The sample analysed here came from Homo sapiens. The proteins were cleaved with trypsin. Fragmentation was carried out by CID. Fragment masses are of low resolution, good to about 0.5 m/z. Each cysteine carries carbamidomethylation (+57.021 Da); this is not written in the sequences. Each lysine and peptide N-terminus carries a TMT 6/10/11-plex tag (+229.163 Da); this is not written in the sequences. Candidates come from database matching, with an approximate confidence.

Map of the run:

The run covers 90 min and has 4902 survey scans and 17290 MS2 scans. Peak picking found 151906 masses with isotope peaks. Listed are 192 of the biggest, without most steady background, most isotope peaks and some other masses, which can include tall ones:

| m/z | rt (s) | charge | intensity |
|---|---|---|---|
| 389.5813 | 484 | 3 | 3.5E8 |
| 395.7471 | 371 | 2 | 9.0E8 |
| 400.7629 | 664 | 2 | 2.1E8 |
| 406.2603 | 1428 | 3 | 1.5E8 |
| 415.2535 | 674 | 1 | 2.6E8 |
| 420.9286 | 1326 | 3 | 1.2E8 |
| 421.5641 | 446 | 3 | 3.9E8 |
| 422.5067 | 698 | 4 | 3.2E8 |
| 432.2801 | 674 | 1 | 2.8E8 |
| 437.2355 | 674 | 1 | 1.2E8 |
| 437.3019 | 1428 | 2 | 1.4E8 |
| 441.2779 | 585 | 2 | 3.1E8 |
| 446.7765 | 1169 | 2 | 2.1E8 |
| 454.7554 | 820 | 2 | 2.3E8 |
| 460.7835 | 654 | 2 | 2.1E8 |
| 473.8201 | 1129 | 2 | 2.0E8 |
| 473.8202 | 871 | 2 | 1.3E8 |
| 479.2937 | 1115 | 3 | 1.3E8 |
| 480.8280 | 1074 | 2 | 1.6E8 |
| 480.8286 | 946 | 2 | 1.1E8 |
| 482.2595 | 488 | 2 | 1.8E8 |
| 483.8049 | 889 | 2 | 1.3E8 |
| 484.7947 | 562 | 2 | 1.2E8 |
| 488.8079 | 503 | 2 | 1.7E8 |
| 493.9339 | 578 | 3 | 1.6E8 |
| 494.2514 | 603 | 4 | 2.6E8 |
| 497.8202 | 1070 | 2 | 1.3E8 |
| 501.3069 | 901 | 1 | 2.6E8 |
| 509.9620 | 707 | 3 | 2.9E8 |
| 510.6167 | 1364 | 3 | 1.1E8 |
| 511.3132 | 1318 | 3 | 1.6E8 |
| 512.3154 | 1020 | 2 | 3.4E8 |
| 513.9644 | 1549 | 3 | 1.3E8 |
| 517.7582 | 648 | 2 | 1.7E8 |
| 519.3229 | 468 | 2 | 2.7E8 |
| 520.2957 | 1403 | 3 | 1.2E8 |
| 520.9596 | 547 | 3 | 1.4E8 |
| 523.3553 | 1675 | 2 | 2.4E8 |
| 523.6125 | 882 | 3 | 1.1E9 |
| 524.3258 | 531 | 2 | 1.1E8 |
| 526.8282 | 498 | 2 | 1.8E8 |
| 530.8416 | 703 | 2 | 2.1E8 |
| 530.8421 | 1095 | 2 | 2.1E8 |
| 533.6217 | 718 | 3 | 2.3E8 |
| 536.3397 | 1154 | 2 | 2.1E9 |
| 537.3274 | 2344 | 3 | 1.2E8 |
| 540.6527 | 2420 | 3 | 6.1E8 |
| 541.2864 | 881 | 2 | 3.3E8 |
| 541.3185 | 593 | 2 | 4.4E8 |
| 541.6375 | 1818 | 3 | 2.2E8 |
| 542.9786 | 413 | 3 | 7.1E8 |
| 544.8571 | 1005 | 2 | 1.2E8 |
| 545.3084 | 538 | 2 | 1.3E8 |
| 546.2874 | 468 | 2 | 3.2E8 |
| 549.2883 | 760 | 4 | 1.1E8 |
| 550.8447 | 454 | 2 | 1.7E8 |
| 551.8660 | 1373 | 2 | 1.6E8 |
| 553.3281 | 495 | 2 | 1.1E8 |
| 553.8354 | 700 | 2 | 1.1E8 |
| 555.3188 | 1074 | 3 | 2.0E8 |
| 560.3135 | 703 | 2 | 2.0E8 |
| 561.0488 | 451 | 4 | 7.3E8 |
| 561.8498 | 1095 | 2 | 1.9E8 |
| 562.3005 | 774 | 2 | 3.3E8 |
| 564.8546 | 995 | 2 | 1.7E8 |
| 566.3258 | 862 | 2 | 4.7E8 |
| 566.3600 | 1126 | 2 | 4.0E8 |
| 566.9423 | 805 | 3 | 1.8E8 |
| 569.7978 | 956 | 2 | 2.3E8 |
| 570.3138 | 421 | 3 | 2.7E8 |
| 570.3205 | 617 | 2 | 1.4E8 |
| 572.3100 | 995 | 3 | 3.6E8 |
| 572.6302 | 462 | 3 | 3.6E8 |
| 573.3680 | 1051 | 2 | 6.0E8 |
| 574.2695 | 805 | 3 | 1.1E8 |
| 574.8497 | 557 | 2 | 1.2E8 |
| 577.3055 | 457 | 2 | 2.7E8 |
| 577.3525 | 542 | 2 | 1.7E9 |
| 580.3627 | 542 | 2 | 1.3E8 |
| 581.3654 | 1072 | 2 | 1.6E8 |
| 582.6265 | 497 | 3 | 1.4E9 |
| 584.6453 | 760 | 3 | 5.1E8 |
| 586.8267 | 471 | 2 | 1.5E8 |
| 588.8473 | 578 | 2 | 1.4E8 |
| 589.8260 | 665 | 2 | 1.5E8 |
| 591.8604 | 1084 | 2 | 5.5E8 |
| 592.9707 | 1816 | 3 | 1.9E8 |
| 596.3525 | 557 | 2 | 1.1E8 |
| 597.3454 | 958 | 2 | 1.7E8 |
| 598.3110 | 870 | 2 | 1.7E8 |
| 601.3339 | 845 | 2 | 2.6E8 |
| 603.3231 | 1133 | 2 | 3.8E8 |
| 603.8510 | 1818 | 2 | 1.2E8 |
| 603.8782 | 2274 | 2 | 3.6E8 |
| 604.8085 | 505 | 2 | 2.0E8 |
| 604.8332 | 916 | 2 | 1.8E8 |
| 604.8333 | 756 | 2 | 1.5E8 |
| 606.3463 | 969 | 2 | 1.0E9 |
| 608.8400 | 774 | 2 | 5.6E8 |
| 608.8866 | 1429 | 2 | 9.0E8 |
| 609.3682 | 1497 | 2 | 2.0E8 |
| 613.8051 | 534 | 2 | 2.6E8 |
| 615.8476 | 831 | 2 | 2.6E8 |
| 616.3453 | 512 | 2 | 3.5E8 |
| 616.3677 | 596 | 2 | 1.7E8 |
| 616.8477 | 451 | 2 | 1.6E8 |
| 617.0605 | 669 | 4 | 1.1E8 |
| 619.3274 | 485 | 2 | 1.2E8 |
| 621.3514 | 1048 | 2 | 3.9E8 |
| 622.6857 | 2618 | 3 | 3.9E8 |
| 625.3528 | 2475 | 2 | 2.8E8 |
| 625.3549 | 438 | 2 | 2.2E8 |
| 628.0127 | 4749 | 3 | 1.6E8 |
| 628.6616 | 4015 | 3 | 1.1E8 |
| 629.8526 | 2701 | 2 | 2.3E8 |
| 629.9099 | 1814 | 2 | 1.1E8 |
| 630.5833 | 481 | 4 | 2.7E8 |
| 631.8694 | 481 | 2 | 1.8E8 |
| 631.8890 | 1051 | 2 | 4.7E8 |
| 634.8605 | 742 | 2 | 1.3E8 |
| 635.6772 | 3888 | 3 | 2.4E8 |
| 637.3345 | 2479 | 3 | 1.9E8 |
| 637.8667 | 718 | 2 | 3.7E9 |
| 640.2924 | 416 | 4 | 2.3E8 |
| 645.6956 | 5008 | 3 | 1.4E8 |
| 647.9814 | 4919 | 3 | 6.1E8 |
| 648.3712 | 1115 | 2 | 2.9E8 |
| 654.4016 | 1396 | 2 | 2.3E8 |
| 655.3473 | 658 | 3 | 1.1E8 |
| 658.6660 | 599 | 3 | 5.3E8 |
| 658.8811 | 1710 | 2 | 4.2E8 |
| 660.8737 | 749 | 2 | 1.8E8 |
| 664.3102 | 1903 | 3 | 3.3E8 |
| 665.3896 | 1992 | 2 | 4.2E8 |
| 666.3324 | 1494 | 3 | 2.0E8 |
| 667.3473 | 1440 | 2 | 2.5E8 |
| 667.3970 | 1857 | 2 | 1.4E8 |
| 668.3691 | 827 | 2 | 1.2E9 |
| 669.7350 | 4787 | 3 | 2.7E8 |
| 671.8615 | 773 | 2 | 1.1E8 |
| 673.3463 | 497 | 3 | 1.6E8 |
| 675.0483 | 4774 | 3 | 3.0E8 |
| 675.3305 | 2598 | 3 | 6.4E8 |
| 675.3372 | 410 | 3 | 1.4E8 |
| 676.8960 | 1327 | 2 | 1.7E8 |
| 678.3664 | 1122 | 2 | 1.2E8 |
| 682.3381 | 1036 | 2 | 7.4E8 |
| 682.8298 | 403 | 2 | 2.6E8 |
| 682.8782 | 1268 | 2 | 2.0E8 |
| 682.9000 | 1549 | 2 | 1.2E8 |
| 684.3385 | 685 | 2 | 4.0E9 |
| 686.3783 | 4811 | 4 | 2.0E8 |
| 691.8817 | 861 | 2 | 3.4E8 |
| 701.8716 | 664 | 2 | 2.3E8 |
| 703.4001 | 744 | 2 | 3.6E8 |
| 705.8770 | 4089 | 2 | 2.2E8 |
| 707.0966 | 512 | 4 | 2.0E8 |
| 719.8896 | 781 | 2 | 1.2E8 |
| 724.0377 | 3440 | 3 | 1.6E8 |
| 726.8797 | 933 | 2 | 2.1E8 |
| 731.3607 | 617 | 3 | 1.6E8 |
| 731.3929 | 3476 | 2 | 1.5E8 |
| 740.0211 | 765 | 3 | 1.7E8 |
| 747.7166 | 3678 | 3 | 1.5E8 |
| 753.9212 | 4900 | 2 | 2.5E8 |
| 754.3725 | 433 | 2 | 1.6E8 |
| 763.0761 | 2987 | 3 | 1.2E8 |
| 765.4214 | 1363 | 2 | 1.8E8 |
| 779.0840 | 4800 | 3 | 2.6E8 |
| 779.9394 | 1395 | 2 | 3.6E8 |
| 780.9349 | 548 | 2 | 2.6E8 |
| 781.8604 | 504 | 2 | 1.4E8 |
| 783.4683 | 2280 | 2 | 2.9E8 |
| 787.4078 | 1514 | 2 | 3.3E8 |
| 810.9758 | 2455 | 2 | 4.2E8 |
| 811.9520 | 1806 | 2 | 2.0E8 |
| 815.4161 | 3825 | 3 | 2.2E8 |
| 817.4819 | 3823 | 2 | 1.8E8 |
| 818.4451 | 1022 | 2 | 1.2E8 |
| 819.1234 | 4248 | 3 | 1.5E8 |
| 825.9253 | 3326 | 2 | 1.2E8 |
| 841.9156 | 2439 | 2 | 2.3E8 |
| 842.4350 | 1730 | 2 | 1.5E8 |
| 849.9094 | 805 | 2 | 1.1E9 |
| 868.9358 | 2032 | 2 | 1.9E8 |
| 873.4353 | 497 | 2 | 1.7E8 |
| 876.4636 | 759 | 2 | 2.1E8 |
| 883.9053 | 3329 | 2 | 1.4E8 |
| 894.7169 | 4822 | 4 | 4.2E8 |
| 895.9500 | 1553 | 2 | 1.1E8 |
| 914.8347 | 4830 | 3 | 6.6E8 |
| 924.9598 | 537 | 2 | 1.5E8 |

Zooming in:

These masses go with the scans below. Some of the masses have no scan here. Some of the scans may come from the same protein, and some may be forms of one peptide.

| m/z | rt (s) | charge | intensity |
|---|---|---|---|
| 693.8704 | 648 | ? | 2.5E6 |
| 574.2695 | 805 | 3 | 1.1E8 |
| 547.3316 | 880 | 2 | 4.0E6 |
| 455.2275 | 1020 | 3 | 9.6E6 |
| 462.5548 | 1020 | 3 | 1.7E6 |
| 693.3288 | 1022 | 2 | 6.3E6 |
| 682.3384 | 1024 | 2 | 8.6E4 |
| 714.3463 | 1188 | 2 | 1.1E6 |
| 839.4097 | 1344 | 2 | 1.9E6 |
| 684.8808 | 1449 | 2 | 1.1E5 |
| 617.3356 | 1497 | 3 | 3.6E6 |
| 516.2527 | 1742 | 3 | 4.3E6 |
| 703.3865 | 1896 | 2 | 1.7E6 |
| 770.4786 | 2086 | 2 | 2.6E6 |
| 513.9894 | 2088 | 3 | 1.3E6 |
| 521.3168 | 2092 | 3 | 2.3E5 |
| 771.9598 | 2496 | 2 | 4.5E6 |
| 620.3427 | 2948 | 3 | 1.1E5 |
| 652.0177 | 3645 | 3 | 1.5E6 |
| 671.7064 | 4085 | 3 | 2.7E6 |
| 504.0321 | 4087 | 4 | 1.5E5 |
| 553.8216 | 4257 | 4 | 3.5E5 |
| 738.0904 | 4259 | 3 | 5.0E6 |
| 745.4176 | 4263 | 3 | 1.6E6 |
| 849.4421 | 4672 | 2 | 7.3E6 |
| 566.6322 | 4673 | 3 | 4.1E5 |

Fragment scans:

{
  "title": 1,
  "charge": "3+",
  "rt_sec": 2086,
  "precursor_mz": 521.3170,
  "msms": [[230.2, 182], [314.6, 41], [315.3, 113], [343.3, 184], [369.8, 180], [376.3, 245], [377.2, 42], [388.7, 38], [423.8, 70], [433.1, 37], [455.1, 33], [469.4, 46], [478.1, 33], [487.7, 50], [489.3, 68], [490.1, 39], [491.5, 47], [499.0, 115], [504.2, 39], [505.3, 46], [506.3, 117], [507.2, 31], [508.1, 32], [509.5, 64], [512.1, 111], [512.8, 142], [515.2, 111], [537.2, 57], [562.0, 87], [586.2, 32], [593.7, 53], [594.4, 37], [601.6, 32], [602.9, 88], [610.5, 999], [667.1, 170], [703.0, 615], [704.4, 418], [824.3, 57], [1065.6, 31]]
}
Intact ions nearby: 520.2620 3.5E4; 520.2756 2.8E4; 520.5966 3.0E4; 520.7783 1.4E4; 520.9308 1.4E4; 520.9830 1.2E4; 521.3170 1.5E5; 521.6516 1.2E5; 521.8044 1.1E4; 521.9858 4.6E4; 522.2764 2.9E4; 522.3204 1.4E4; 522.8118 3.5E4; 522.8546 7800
Possible identities: not identified

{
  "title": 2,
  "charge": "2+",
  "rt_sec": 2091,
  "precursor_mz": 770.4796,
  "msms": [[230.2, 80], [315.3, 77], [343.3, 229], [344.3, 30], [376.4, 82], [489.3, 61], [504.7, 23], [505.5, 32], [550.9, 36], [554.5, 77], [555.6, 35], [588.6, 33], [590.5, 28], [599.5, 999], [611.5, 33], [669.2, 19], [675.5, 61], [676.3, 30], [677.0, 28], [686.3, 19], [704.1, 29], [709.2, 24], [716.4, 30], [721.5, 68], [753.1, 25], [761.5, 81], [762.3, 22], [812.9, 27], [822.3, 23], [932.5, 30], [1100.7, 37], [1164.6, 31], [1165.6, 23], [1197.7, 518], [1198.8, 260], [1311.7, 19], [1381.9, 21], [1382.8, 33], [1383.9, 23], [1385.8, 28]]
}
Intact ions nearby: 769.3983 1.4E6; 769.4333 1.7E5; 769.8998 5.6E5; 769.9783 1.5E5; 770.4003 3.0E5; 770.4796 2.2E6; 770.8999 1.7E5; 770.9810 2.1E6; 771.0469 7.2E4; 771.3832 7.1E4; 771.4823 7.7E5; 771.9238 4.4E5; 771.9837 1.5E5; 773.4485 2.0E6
Possible identities:
1. LPPASEQVIK (high)
Annotation:
315.3  a1
343.3  b1
376.4  y1
489.3  y2
550.9  y8(2+)
588.6  y3
590.5  b4-H2O
599.5  y9(2+)
716.4  y4
761.5  precursor-H2O(2+)
932.5  y6
1100.7  y8
1164.6  b9
1165.6  b9+i
1197.7  y9
1198.8  y9+i

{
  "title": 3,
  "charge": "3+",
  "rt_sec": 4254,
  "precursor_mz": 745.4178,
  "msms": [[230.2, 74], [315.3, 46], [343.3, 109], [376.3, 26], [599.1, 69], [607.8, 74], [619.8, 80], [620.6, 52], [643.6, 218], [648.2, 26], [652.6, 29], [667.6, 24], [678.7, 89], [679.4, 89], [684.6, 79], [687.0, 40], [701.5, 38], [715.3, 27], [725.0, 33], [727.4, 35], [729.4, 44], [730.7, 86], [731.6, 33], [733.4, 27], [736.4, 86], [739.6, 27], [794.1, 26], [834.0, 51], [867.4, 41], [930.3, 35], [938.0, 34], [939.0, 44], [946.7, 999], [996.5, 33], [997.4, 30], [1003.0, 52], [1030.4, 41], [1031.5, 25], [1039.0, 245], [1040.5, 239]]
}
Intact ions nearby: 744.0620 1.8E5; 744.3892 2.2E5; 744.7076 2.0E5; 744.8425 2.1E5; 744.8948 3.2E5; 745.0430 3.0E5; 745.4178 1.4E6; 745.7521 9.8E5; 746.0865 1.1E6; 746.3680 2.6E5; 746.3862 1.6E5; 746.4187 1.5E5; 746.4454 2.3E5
Possible identities: no reliable match

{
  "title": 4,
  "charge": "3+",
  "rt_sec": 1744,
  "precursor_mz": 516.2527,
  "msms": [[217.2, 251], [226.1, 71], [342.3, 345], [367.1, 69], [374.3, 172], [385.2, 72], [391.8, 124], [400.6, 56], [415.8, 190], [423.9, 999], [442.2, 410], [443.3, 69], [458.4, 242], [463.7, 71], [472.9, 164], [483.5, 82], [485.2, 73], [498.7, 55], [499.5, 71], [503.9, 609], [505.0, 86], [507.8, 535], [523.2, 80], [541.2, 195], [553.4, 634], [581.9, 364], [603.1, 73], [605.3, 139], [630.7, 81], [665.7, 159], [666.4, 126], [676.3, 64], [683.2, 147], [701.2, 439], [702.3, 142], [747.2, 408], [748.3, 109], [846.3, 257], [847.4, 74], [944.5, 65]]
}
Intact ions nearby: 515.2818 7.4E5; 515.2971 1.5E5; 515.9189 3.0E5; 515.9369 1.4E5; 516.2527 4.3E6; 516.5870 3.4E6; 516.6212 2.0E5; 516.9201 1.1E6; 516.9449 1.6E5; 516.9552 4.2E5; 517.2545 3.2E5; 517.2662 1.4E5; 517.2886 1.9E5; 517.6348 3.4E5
Possible identities:
1. MADEAVCVGPAPT (high)
Annotation:
217.2  y2
367.1  y4-H2O
374.3  b5(2+)
385.2  y4
423.9  b6(2+)
442.2  y5
443.3  y5+i
503.9  b7(2+)
523.2  y6-H2O
541.2  y6
553.4  b8(2+)
581.9  b9(2+)
630.7  b10(2+)
665.7  b11(2+)
676.3  b4
701.2  y7
702.3  y7+i
747.2  b5
748.3  b5+i
846.3  b6
847.4  b6+i

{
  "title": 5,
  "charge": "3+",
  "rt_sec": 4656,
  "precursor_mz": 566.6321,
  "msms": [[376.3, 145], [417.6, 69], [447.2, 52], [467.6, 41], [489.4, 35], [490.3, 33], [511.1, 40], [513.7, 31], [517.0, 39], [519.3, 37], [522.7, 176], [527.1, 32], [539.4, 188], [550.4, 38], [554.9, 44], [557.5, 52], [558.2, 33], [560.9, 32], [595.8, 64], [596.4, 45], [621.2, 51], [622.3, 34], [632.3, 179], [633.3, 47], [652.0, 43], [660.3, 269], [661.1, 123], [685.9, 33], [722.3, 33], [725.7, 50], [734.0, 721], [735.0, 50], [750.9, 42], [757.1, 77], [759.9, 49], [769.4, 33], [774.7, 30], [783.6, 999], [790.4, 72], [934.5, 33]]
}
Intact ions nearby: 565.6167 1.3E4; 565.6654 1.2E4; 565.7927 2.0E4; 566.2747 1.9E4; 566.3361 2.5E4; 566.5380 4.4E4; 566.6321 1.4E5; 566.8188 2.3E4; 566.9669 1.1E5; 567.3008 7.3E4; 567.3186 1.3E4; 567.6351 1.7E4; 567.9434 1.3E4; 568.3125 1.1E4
Possible identities:
1. TGMLPANYIEFVN (fairly high)
Annotation:
519.3  b3
539.4  b8(2+)
621.2  y5
632.3  b4
633.3  b4+i
660.3  b10(2+)
734.0  b11(2+)
783.6  b12(2+)

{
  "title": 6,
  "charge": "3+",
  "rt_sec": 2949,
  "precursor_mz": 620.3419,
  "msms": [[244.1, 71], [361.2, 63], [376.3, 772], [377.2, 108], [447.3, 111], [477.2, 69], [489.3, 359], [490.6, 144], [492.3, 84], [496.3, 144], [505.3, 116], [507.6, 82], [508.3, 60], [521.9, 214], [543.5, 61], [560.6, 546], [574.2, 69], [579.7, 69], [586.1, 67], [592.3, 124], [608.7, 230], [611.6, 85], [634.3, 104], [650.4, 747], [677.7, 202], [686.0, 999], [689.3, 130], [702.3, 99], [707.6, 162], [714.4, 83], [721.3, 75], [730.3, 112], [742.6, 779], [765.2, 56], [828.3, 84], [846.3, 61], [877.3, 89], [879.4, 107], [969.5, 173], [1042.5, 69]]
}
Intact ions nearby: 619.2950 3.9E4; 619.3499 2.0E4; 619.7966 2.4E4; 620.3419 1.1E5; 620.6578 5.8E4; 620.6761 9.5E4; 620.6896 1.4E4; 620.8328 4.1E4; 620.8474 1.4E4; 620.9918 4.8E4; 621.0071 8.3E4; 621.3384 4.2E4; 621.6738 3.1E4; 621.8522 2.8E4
Possible identities:
1. QLYMNYQEALK (high)
Annotation:
376.3  y1
377.2  y1+i
489.3  y2
490.6  y6(2+)
521.9  b6(2+)
543.5  y3-NH3
586.1  b7(2+)
634.3  b3
650.4  b8(2+)
686.0  b9(2+)
689.3  y4
742.6  b10(2+)
765.2  b4
879.4  b5
1042.5  b6

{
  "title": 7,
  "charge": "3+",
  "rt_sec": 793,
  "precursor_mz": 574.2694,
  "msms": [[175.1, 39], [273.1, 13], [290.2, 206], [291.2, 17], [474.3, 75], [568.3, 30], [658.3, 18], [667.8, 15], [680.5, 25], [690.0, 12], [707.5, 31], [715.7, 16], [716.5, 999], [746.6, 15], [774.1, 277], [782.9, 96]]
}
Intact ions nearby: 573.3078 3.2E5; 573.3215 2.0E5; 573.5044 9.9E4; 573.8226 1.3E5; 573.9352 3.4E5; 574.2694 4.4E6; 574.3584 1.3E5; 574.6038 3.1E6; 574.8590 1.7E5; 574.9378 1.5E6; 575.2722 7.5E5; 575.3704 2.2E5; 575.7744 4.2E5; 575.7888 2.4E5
Possible identities: none found

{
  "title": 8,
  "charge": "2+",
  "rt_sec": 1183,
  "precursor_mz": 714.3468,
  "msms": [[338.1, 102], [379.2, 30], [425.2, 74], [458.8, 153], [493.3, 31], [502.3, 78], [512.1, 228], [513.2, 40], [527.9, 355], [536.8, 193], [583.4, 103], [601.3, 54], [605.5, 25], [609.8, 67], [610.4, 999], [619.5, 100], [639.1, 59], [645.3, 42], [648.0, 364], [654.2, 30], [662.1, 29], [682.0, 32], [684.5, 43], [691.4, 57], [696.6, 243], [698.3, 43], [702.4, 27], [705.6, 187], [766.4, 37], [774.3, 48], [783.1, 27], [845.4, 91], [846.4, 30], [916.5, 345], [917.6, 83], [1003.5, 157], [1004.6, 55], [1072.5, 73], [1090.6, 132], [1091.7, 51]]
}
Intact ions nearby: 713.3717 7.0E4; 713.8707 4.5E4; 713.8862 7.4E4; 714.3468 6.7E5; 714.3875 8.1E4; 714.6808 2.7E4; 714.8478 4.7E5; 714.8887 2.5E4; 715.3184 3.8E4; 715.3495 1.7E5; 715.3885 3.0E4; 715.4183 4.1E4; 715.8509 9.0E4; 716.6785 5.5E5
Possible identities:
1. LSSQEAASSFGD (high)
Annotation:
338.1  y3
425.2  y4
512.1  y5
513.2  y5+i
583.4  y6
645.3  b4
654.2  y7
705.6  precursor-H2O(2+)
774.3  b5
845.4  b6
846.4  b6+i
916.5  b7
917.6  b7+i
1003.5  b8
1004.6  b8+i
1072.5  b9-H2O
1090.6  b9
1091.7  b9+i

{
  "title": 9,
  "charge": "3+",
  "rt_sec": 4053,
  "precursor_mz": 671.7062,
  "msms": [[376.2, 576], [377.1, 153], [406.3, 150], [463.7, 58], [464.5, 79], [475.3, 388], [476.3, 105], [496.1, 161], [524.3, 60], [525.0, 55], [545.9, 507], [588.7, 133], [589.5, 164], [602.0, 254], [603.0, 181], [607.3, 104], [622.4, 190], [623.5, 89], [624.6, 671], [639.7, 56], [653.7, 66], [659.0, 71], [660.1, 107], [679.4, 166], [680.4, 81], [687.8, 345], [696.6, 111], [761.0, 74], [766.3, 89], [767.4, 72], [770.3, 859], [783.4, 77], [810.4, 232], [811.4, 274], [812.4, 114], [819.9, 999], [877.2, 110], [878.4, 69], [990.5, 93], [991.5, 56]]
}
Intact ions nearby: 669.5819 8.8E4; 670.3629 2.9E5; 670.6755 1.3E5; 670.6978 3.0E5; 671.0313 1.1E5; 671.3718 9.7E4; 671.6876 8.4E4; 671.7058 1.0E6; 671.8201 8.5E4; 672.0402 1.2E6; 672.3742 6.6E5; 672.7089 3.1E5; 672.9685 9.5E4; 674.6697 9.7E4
Possible identities:
1. SGGEAFVLGEASGFVK (fairly high)
Annotation:
376.2  y1
377.1  y1+i
475.3  y2
476.3  y2+i
496.1  b8(2+)
524.3  b9(2+)
588.7  b10(2+)
622.4  y3
623.5  y3+i
624.6  b11(2+)
659.0  b12-H2O(2+)
679.4  y4
680.4  y4+i
696.6  b13(2+)
761.0  b14-H2O(2+)
766.3  y5
770.3  b14(2+)
810.4  b15-H2O(2+)
811.4  y14-H2O(2+)
819.9  b15(2+)
990.5  b8
991.5  b8+i

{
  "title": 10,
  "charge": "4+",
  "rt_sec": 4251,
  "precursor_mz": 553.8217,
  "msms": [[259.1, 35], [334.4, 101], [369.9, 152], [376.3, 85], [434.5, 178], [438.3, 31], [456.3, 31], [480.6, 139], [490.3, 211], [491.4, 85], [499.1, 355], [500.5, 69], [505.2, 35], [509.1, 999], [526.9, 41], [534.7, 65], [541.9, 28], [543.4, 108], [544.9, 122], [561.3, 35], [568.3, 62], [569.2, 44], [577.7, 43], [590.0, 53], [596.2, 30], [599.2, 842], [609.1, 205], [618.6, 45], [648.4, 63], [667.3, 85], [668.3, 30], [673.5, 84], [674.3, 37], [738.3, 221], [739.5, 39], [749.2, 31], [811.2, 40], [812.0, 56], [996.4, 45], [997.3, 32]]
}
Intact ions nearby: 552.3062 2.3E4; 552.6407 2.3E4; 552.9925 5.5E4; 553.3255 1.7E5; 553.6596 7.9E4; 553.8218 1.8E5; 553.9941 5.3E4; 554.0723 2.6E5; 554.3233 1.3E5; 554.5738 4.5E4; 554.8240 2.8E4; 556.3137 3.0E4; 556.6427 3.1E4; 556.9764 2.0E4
Possible identities:
1. LPQVAEEISGPLTSANK (high)
Annotation:
334.4  b4(2+)
369.9  b5(2+)
376.3  y1
434.5  b6(2+)
480.6  y7(2+)
490.3  y2
491.4  y2+i
499.1  b7(2+)
509.1  y8(2+)
543.4  y9-H2O(2+) or y3-H2O
561.3  y3
568.3  b3
599.2  b9(2+)
609.1  y10(2+)
648.4  y4
667.3  b4
668.3  b4+i
673.5  y11(2+)
738.3  b5
749.2  y5
996.4  b7
997.3  b7+i

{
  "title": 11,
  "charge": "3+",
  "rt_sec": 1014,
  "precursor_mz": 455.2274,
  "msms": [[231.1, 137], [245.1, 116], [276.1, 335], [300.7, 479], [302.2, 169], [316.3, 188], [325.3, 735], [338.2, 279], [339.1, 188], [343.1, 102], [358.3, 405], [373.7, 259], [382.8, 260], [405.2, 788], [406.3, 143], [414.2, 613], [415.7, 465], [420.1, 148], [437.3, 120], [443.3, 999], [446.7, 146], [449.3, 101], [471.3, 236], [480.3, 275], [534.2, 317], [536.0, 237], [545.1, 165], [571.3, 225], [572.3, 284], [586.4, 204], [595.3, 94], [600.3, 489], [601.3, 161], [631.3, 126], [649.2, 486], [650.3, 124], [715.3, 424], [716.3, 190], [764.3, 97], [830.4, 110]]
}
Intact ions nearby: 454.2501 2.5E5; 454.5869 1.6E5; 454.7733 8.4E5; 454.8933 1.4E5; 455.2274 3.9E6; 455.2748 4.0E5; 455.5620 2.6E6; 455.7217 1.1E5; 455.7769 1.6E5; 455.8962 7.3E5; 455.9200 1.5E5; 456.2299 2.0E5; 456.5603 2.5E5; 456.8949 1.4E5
Possible identities:
1. IAWDDEETR (high)
Annotation:
276.1  y2
316.3  y5-H2O(2+)
325.3  y5(2+)
343.1  b1
358.3  b4(2+)
373.7  y6-H2O(2+)
382.8  y6(2+)
405.2  y3
406.3  y3+i
414.2  b2
415.7  b5(2+)
449.3  precursor-H2O(3+)
471.3  b6-H2O(2+)
480.3  b6(2+)
534.2  y4
545.1  b7(2+)
572.3  a3
586.4  b8-H2O(2+)
595.3  b8(2+)
600.3  b3
601.3  b3+i
649.2  y5
650.3  y5+i
715.3  b4
716.3  b4+i
764.3  y6
830.4  b5

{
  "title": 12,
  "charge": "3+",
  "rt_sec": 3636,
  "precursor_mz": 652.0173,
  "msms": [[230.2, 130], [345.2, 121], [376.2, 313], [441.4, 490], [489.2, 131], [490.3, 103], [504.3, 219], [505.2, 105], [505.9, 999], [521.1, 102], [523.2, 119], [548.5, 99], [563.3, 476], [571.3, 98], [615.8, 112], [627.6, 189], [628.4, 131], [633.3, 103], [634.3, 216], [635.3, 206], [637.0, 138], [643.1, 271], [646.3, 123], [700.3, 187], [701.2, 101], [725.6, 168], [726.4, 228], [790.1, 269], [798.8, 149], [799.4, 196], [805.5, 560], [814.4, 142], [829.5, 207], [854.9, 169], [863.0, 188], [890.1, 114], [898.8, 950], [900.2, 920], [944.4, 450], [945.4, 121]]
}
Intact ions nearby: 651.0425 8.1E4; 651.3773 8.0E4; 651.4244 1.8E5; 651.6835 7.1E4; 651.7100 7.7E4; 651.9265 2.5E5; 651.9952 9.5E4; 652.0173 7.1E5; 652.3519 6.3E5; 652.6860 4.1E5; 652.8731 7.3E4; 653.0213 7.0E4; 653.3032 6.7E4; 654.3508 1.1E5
Possible identities:
1. DLLEEDELLEQK + a sodium ion in place of a proton (+21.982 Da) (site open) (fairly high)
Annotation:
345.2  b1
376.2  y1
504.3  y2
505.9  y6(2+)
548.5  b7(2+)
563.3  y7(2+)
571.3  b3
627.6  y8(2+)
633.3  y3
700.3  b4
701.2  b4+i
790.1  b11(2+)
805.5  y11(2+)
829.5  b5
944.4  b6
945.4  b6+i

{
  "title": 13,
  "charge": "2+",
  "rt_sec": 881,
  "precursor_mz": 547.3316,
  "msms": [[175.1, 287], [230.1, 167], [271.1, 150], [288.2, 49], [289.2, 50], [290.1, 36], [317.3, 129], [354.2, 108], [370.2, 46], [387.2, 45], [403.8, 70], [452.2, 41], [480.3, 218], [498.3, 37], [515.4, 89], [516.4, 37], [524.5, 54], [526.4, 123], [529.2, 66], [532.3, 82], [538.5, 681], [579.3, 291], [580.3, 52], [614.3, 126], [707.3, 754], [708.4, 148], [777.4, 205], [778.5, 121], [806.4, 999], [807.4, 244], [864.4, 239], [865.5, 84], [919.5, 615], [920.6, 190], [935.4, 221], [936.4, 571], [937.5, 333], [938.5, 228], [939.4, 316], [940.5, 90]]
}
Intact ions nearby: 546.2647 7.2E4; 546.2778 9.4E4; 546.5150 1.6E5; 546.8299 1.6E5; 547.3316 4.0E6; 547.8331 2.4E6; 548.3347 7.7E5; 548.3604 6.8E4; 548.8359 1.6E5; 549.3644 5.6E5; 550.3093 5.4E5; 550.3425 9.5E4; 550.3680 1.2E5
Possible identities:
1. SYVQVIR (high)
Annotation:
175.1  y1
271.1  y2-NH3
288.2  y2
289.2  a1
317.3  b1
370.2  y3-NH3
387.2  y3
452.2  a2
480.3  b2
498.3  y4-NH3
515.4  y4
516.4  y4+i
538.5  precursor-H2O(2+)
579.3  b3
580.3  b3+i
614.3  y5
707.3  b4
708.4  b4+i
777.4  y6
778.5  y6+i
806.4  b5
807.4  b5+i
919.5  b6
920.6  b6+i

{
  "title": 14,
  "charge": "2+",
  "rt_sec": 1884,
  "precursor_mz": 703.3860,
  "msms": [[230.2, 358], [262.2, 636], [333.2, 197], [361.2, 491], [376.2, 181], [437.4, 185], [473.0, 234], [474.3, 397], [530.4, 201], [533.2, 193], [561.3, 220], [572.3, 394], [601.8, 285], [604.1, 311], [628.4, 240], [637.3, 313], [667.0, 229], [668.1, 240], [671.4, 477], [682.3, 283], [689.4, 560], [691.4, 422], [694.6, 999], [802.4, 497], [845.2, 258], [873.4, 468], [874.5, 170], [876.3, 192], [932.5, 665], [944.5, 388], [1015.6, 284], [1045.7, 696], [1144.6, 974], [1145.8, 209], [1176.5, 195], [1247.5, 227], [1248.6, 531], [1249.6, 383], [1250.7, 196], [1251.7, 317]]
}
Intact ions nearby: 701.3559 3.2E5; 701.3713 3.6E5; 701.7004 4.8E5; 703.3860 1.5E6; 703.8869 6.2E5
Possible identities:
1. MLSQLAAAESR (high)
Annotation:
262.2  y2
333.2  a1
361.2  b1
474.3  b2
533.2  y5
561.3  b3
604.1  y6
671.4  b4-H2O
689.4  b4
694.6  precursor-H2O(2+)
802.4  b5
873.4  b6
874.5  b6+i
932.5  y9
944.5  b7
1015.6  b8
1045.7  y10
1144.6  b9
1145.8  b9+i

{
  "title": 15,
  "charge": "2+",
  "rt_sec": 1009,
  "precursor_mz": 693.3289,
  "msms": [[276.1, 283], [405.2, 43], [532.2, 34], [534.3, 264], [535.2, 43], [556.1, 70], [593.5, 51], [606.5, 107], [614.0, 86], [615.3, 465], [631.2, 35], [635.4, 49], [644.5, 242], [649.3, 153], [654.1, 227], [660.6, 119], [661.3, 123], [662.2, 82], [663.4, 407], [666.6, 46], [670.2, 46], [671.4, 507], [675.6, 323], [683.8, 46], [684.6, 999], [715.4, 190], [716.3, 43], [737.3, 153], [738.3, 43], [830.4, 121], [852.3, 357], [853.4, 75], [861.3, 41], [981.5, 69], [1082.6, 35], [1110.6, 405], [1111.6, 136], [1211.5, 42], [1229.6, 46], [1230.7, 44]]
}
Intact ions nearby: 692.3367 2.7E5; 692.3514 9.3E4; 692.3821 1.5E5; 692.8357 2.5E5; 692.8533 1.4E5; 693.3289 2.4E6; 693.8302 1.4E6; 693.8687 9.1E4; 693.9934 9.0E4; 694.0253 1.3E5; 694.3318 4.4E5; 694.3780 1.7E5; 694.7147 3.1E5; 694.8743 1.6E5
Against scan 11, the neutral mass is about 21.98 Da heavier. Recurring here: that scan's b4, y2, y3 and y4. Shifted by that mass: that scan's b5 to 852.3, y5 to 671.4.
Possible identities:
1. IAWDDEETR with a sodium ion in place of a proton (+21.982 Da); the site is not settled (fairly high)
Annotation:
276.1  y2
405.2  y3
534.3  y4
535.2  y4+i
671.4  y5
684.6  precursor-H2O(2+)
715.4  b4
716.3  b4+i
852.3  b5
853.4  b5+i
981.5  b6
1082.6  a7
1110.6  b7
1111.6  b7+i
1211.5  b8

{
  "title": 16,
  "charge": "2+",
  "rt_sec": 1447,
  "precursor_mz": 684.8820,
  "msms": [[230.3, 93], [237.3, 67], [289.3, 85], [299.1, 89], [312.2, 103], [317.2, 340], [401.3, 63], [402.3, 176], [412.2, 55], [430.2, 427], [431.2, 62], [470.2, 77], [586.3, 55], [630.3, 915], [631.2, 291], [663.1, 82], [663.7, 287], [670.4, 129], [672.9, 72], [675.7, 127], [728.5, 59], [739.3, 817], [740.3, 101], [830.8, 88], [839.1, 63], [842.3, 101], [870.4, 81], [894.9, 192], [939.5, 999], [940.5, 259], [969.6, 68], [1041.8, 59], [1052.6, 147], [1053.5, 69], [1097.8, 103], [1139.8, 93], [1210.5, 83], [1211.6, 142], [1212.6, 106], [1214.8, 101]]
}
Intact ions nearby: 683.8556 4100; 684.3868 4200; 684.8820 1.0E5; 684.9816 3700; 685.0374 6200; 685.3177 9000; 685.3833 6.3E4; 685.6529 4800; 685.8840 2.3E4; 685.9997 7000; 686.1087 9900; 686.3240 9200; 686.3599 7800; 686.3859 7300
Possible identities:
1. SLPPDMVAGPR (fairly high)
Annotation:
289.3  a1
312.2  y3-NH3
317.2  b1
402.3  a2
412.2  b2-H2O
430.2  b2
431.2  b2+i
470.2  y9(2+)
630.3  y6
631.2  y6+i
675.7  precursor-H2O(2+)
728.5  y7-NH3
739.3  b5
740.3  b5+i
842.3  y8
870.4  b6
939.5  y9
940.5  y9+i
969.6  b7
1052.6  y10
1053.5  y10+i

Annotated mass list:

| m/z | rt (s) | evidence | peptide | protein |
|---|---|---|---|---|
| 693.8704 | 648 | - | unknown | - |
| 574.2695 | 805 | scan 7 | unknown | - |
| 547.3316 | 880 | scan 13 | SYVQVIR | SNX18 |
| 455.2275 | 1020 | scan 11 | IAWDDEETR | PCCA |
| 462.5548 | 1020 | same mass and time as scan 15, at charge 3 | IAWDDEETR with a sodium ion in place of a proton (+21.982 Da); the site is not settled | PCCA |
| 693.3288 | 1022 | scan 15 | IAWDDEETR, carrying a sodium ion in place of a proton (+21.982 Da) at an undetermined site | PCCA |
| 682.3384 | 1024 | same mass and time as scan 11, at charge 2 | IAWDDEETR | PCCA |
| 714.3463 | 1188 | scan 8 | LSSQEAASSFGD | PCCA |
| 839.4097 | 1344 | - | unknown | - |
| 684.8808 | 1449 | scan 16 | SLPPDMVAGPR | PTPN23 |
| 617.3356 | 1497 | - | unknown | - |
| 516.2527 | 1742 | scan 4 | MADEAVCVGPAPT | PCCA |
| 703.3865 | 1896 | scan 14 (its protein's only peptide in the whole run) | MLSQLAAAESR | CTTNBP2NL (rests on one peptide) |
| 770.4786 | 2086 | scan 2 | LPPASEQVIK | MTSS2 |
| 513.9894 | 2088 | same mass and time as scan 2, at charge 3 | LPPASEQVIK | MTSS2 |
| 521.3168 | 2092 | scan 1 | unknown | - |
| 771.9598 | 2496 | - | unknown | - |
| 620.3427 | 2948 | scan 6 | QLYMNYQEALK | RAPH1 |
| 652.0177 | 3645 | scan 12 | DLLEEDELLEQK with a sodium ion in place of a proton (+21.982 Da); the site is not settled | PTPN23 |
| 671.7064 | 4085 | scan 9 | SGGEAFVLGEASGFVK | SNX18 |
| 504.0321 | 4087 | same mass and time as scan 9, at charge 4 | SGGEAFVLGEASGFVK | SNX18 |
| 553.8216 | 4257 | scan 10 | LPQVAEEISGPLTSANK | FLOT1 |
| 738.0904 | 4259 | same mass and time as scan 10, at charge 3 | LPQVAEEISGPLTSANK | FLOT1 |
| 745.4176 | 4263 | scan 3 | unknown | - |
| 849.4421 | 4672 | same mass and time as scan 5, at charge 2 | TGMLPANYIEFVN | NEBL (or a close relative) |
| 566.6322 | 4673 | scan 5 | TGMLPANYIEFVN | NEBL (or a close relative) |

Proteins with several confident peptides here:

- Scans 4, 8, 11 and 15: 3 peptides of Propionyl-CoA carboxylase alpha chain, mitochondrial (PCCA, P05165). These scans cover residues 105-117, 231-239 and 244-255 of its 728 residues.
- Scans 9 and 13: 2 peptides of Sorting nexin-18 (SNX18, Q96RF0). These scans cover residues 54-60 and 238-253 of its 628 residues.
- Scans 12 and 16: 2 peptides of Tyrosine-protein phosphatase non-receptor type 23 (PTPN23, Q9H3S7). These scans cover residues 461-472 and 747-757 of its 1636 residues.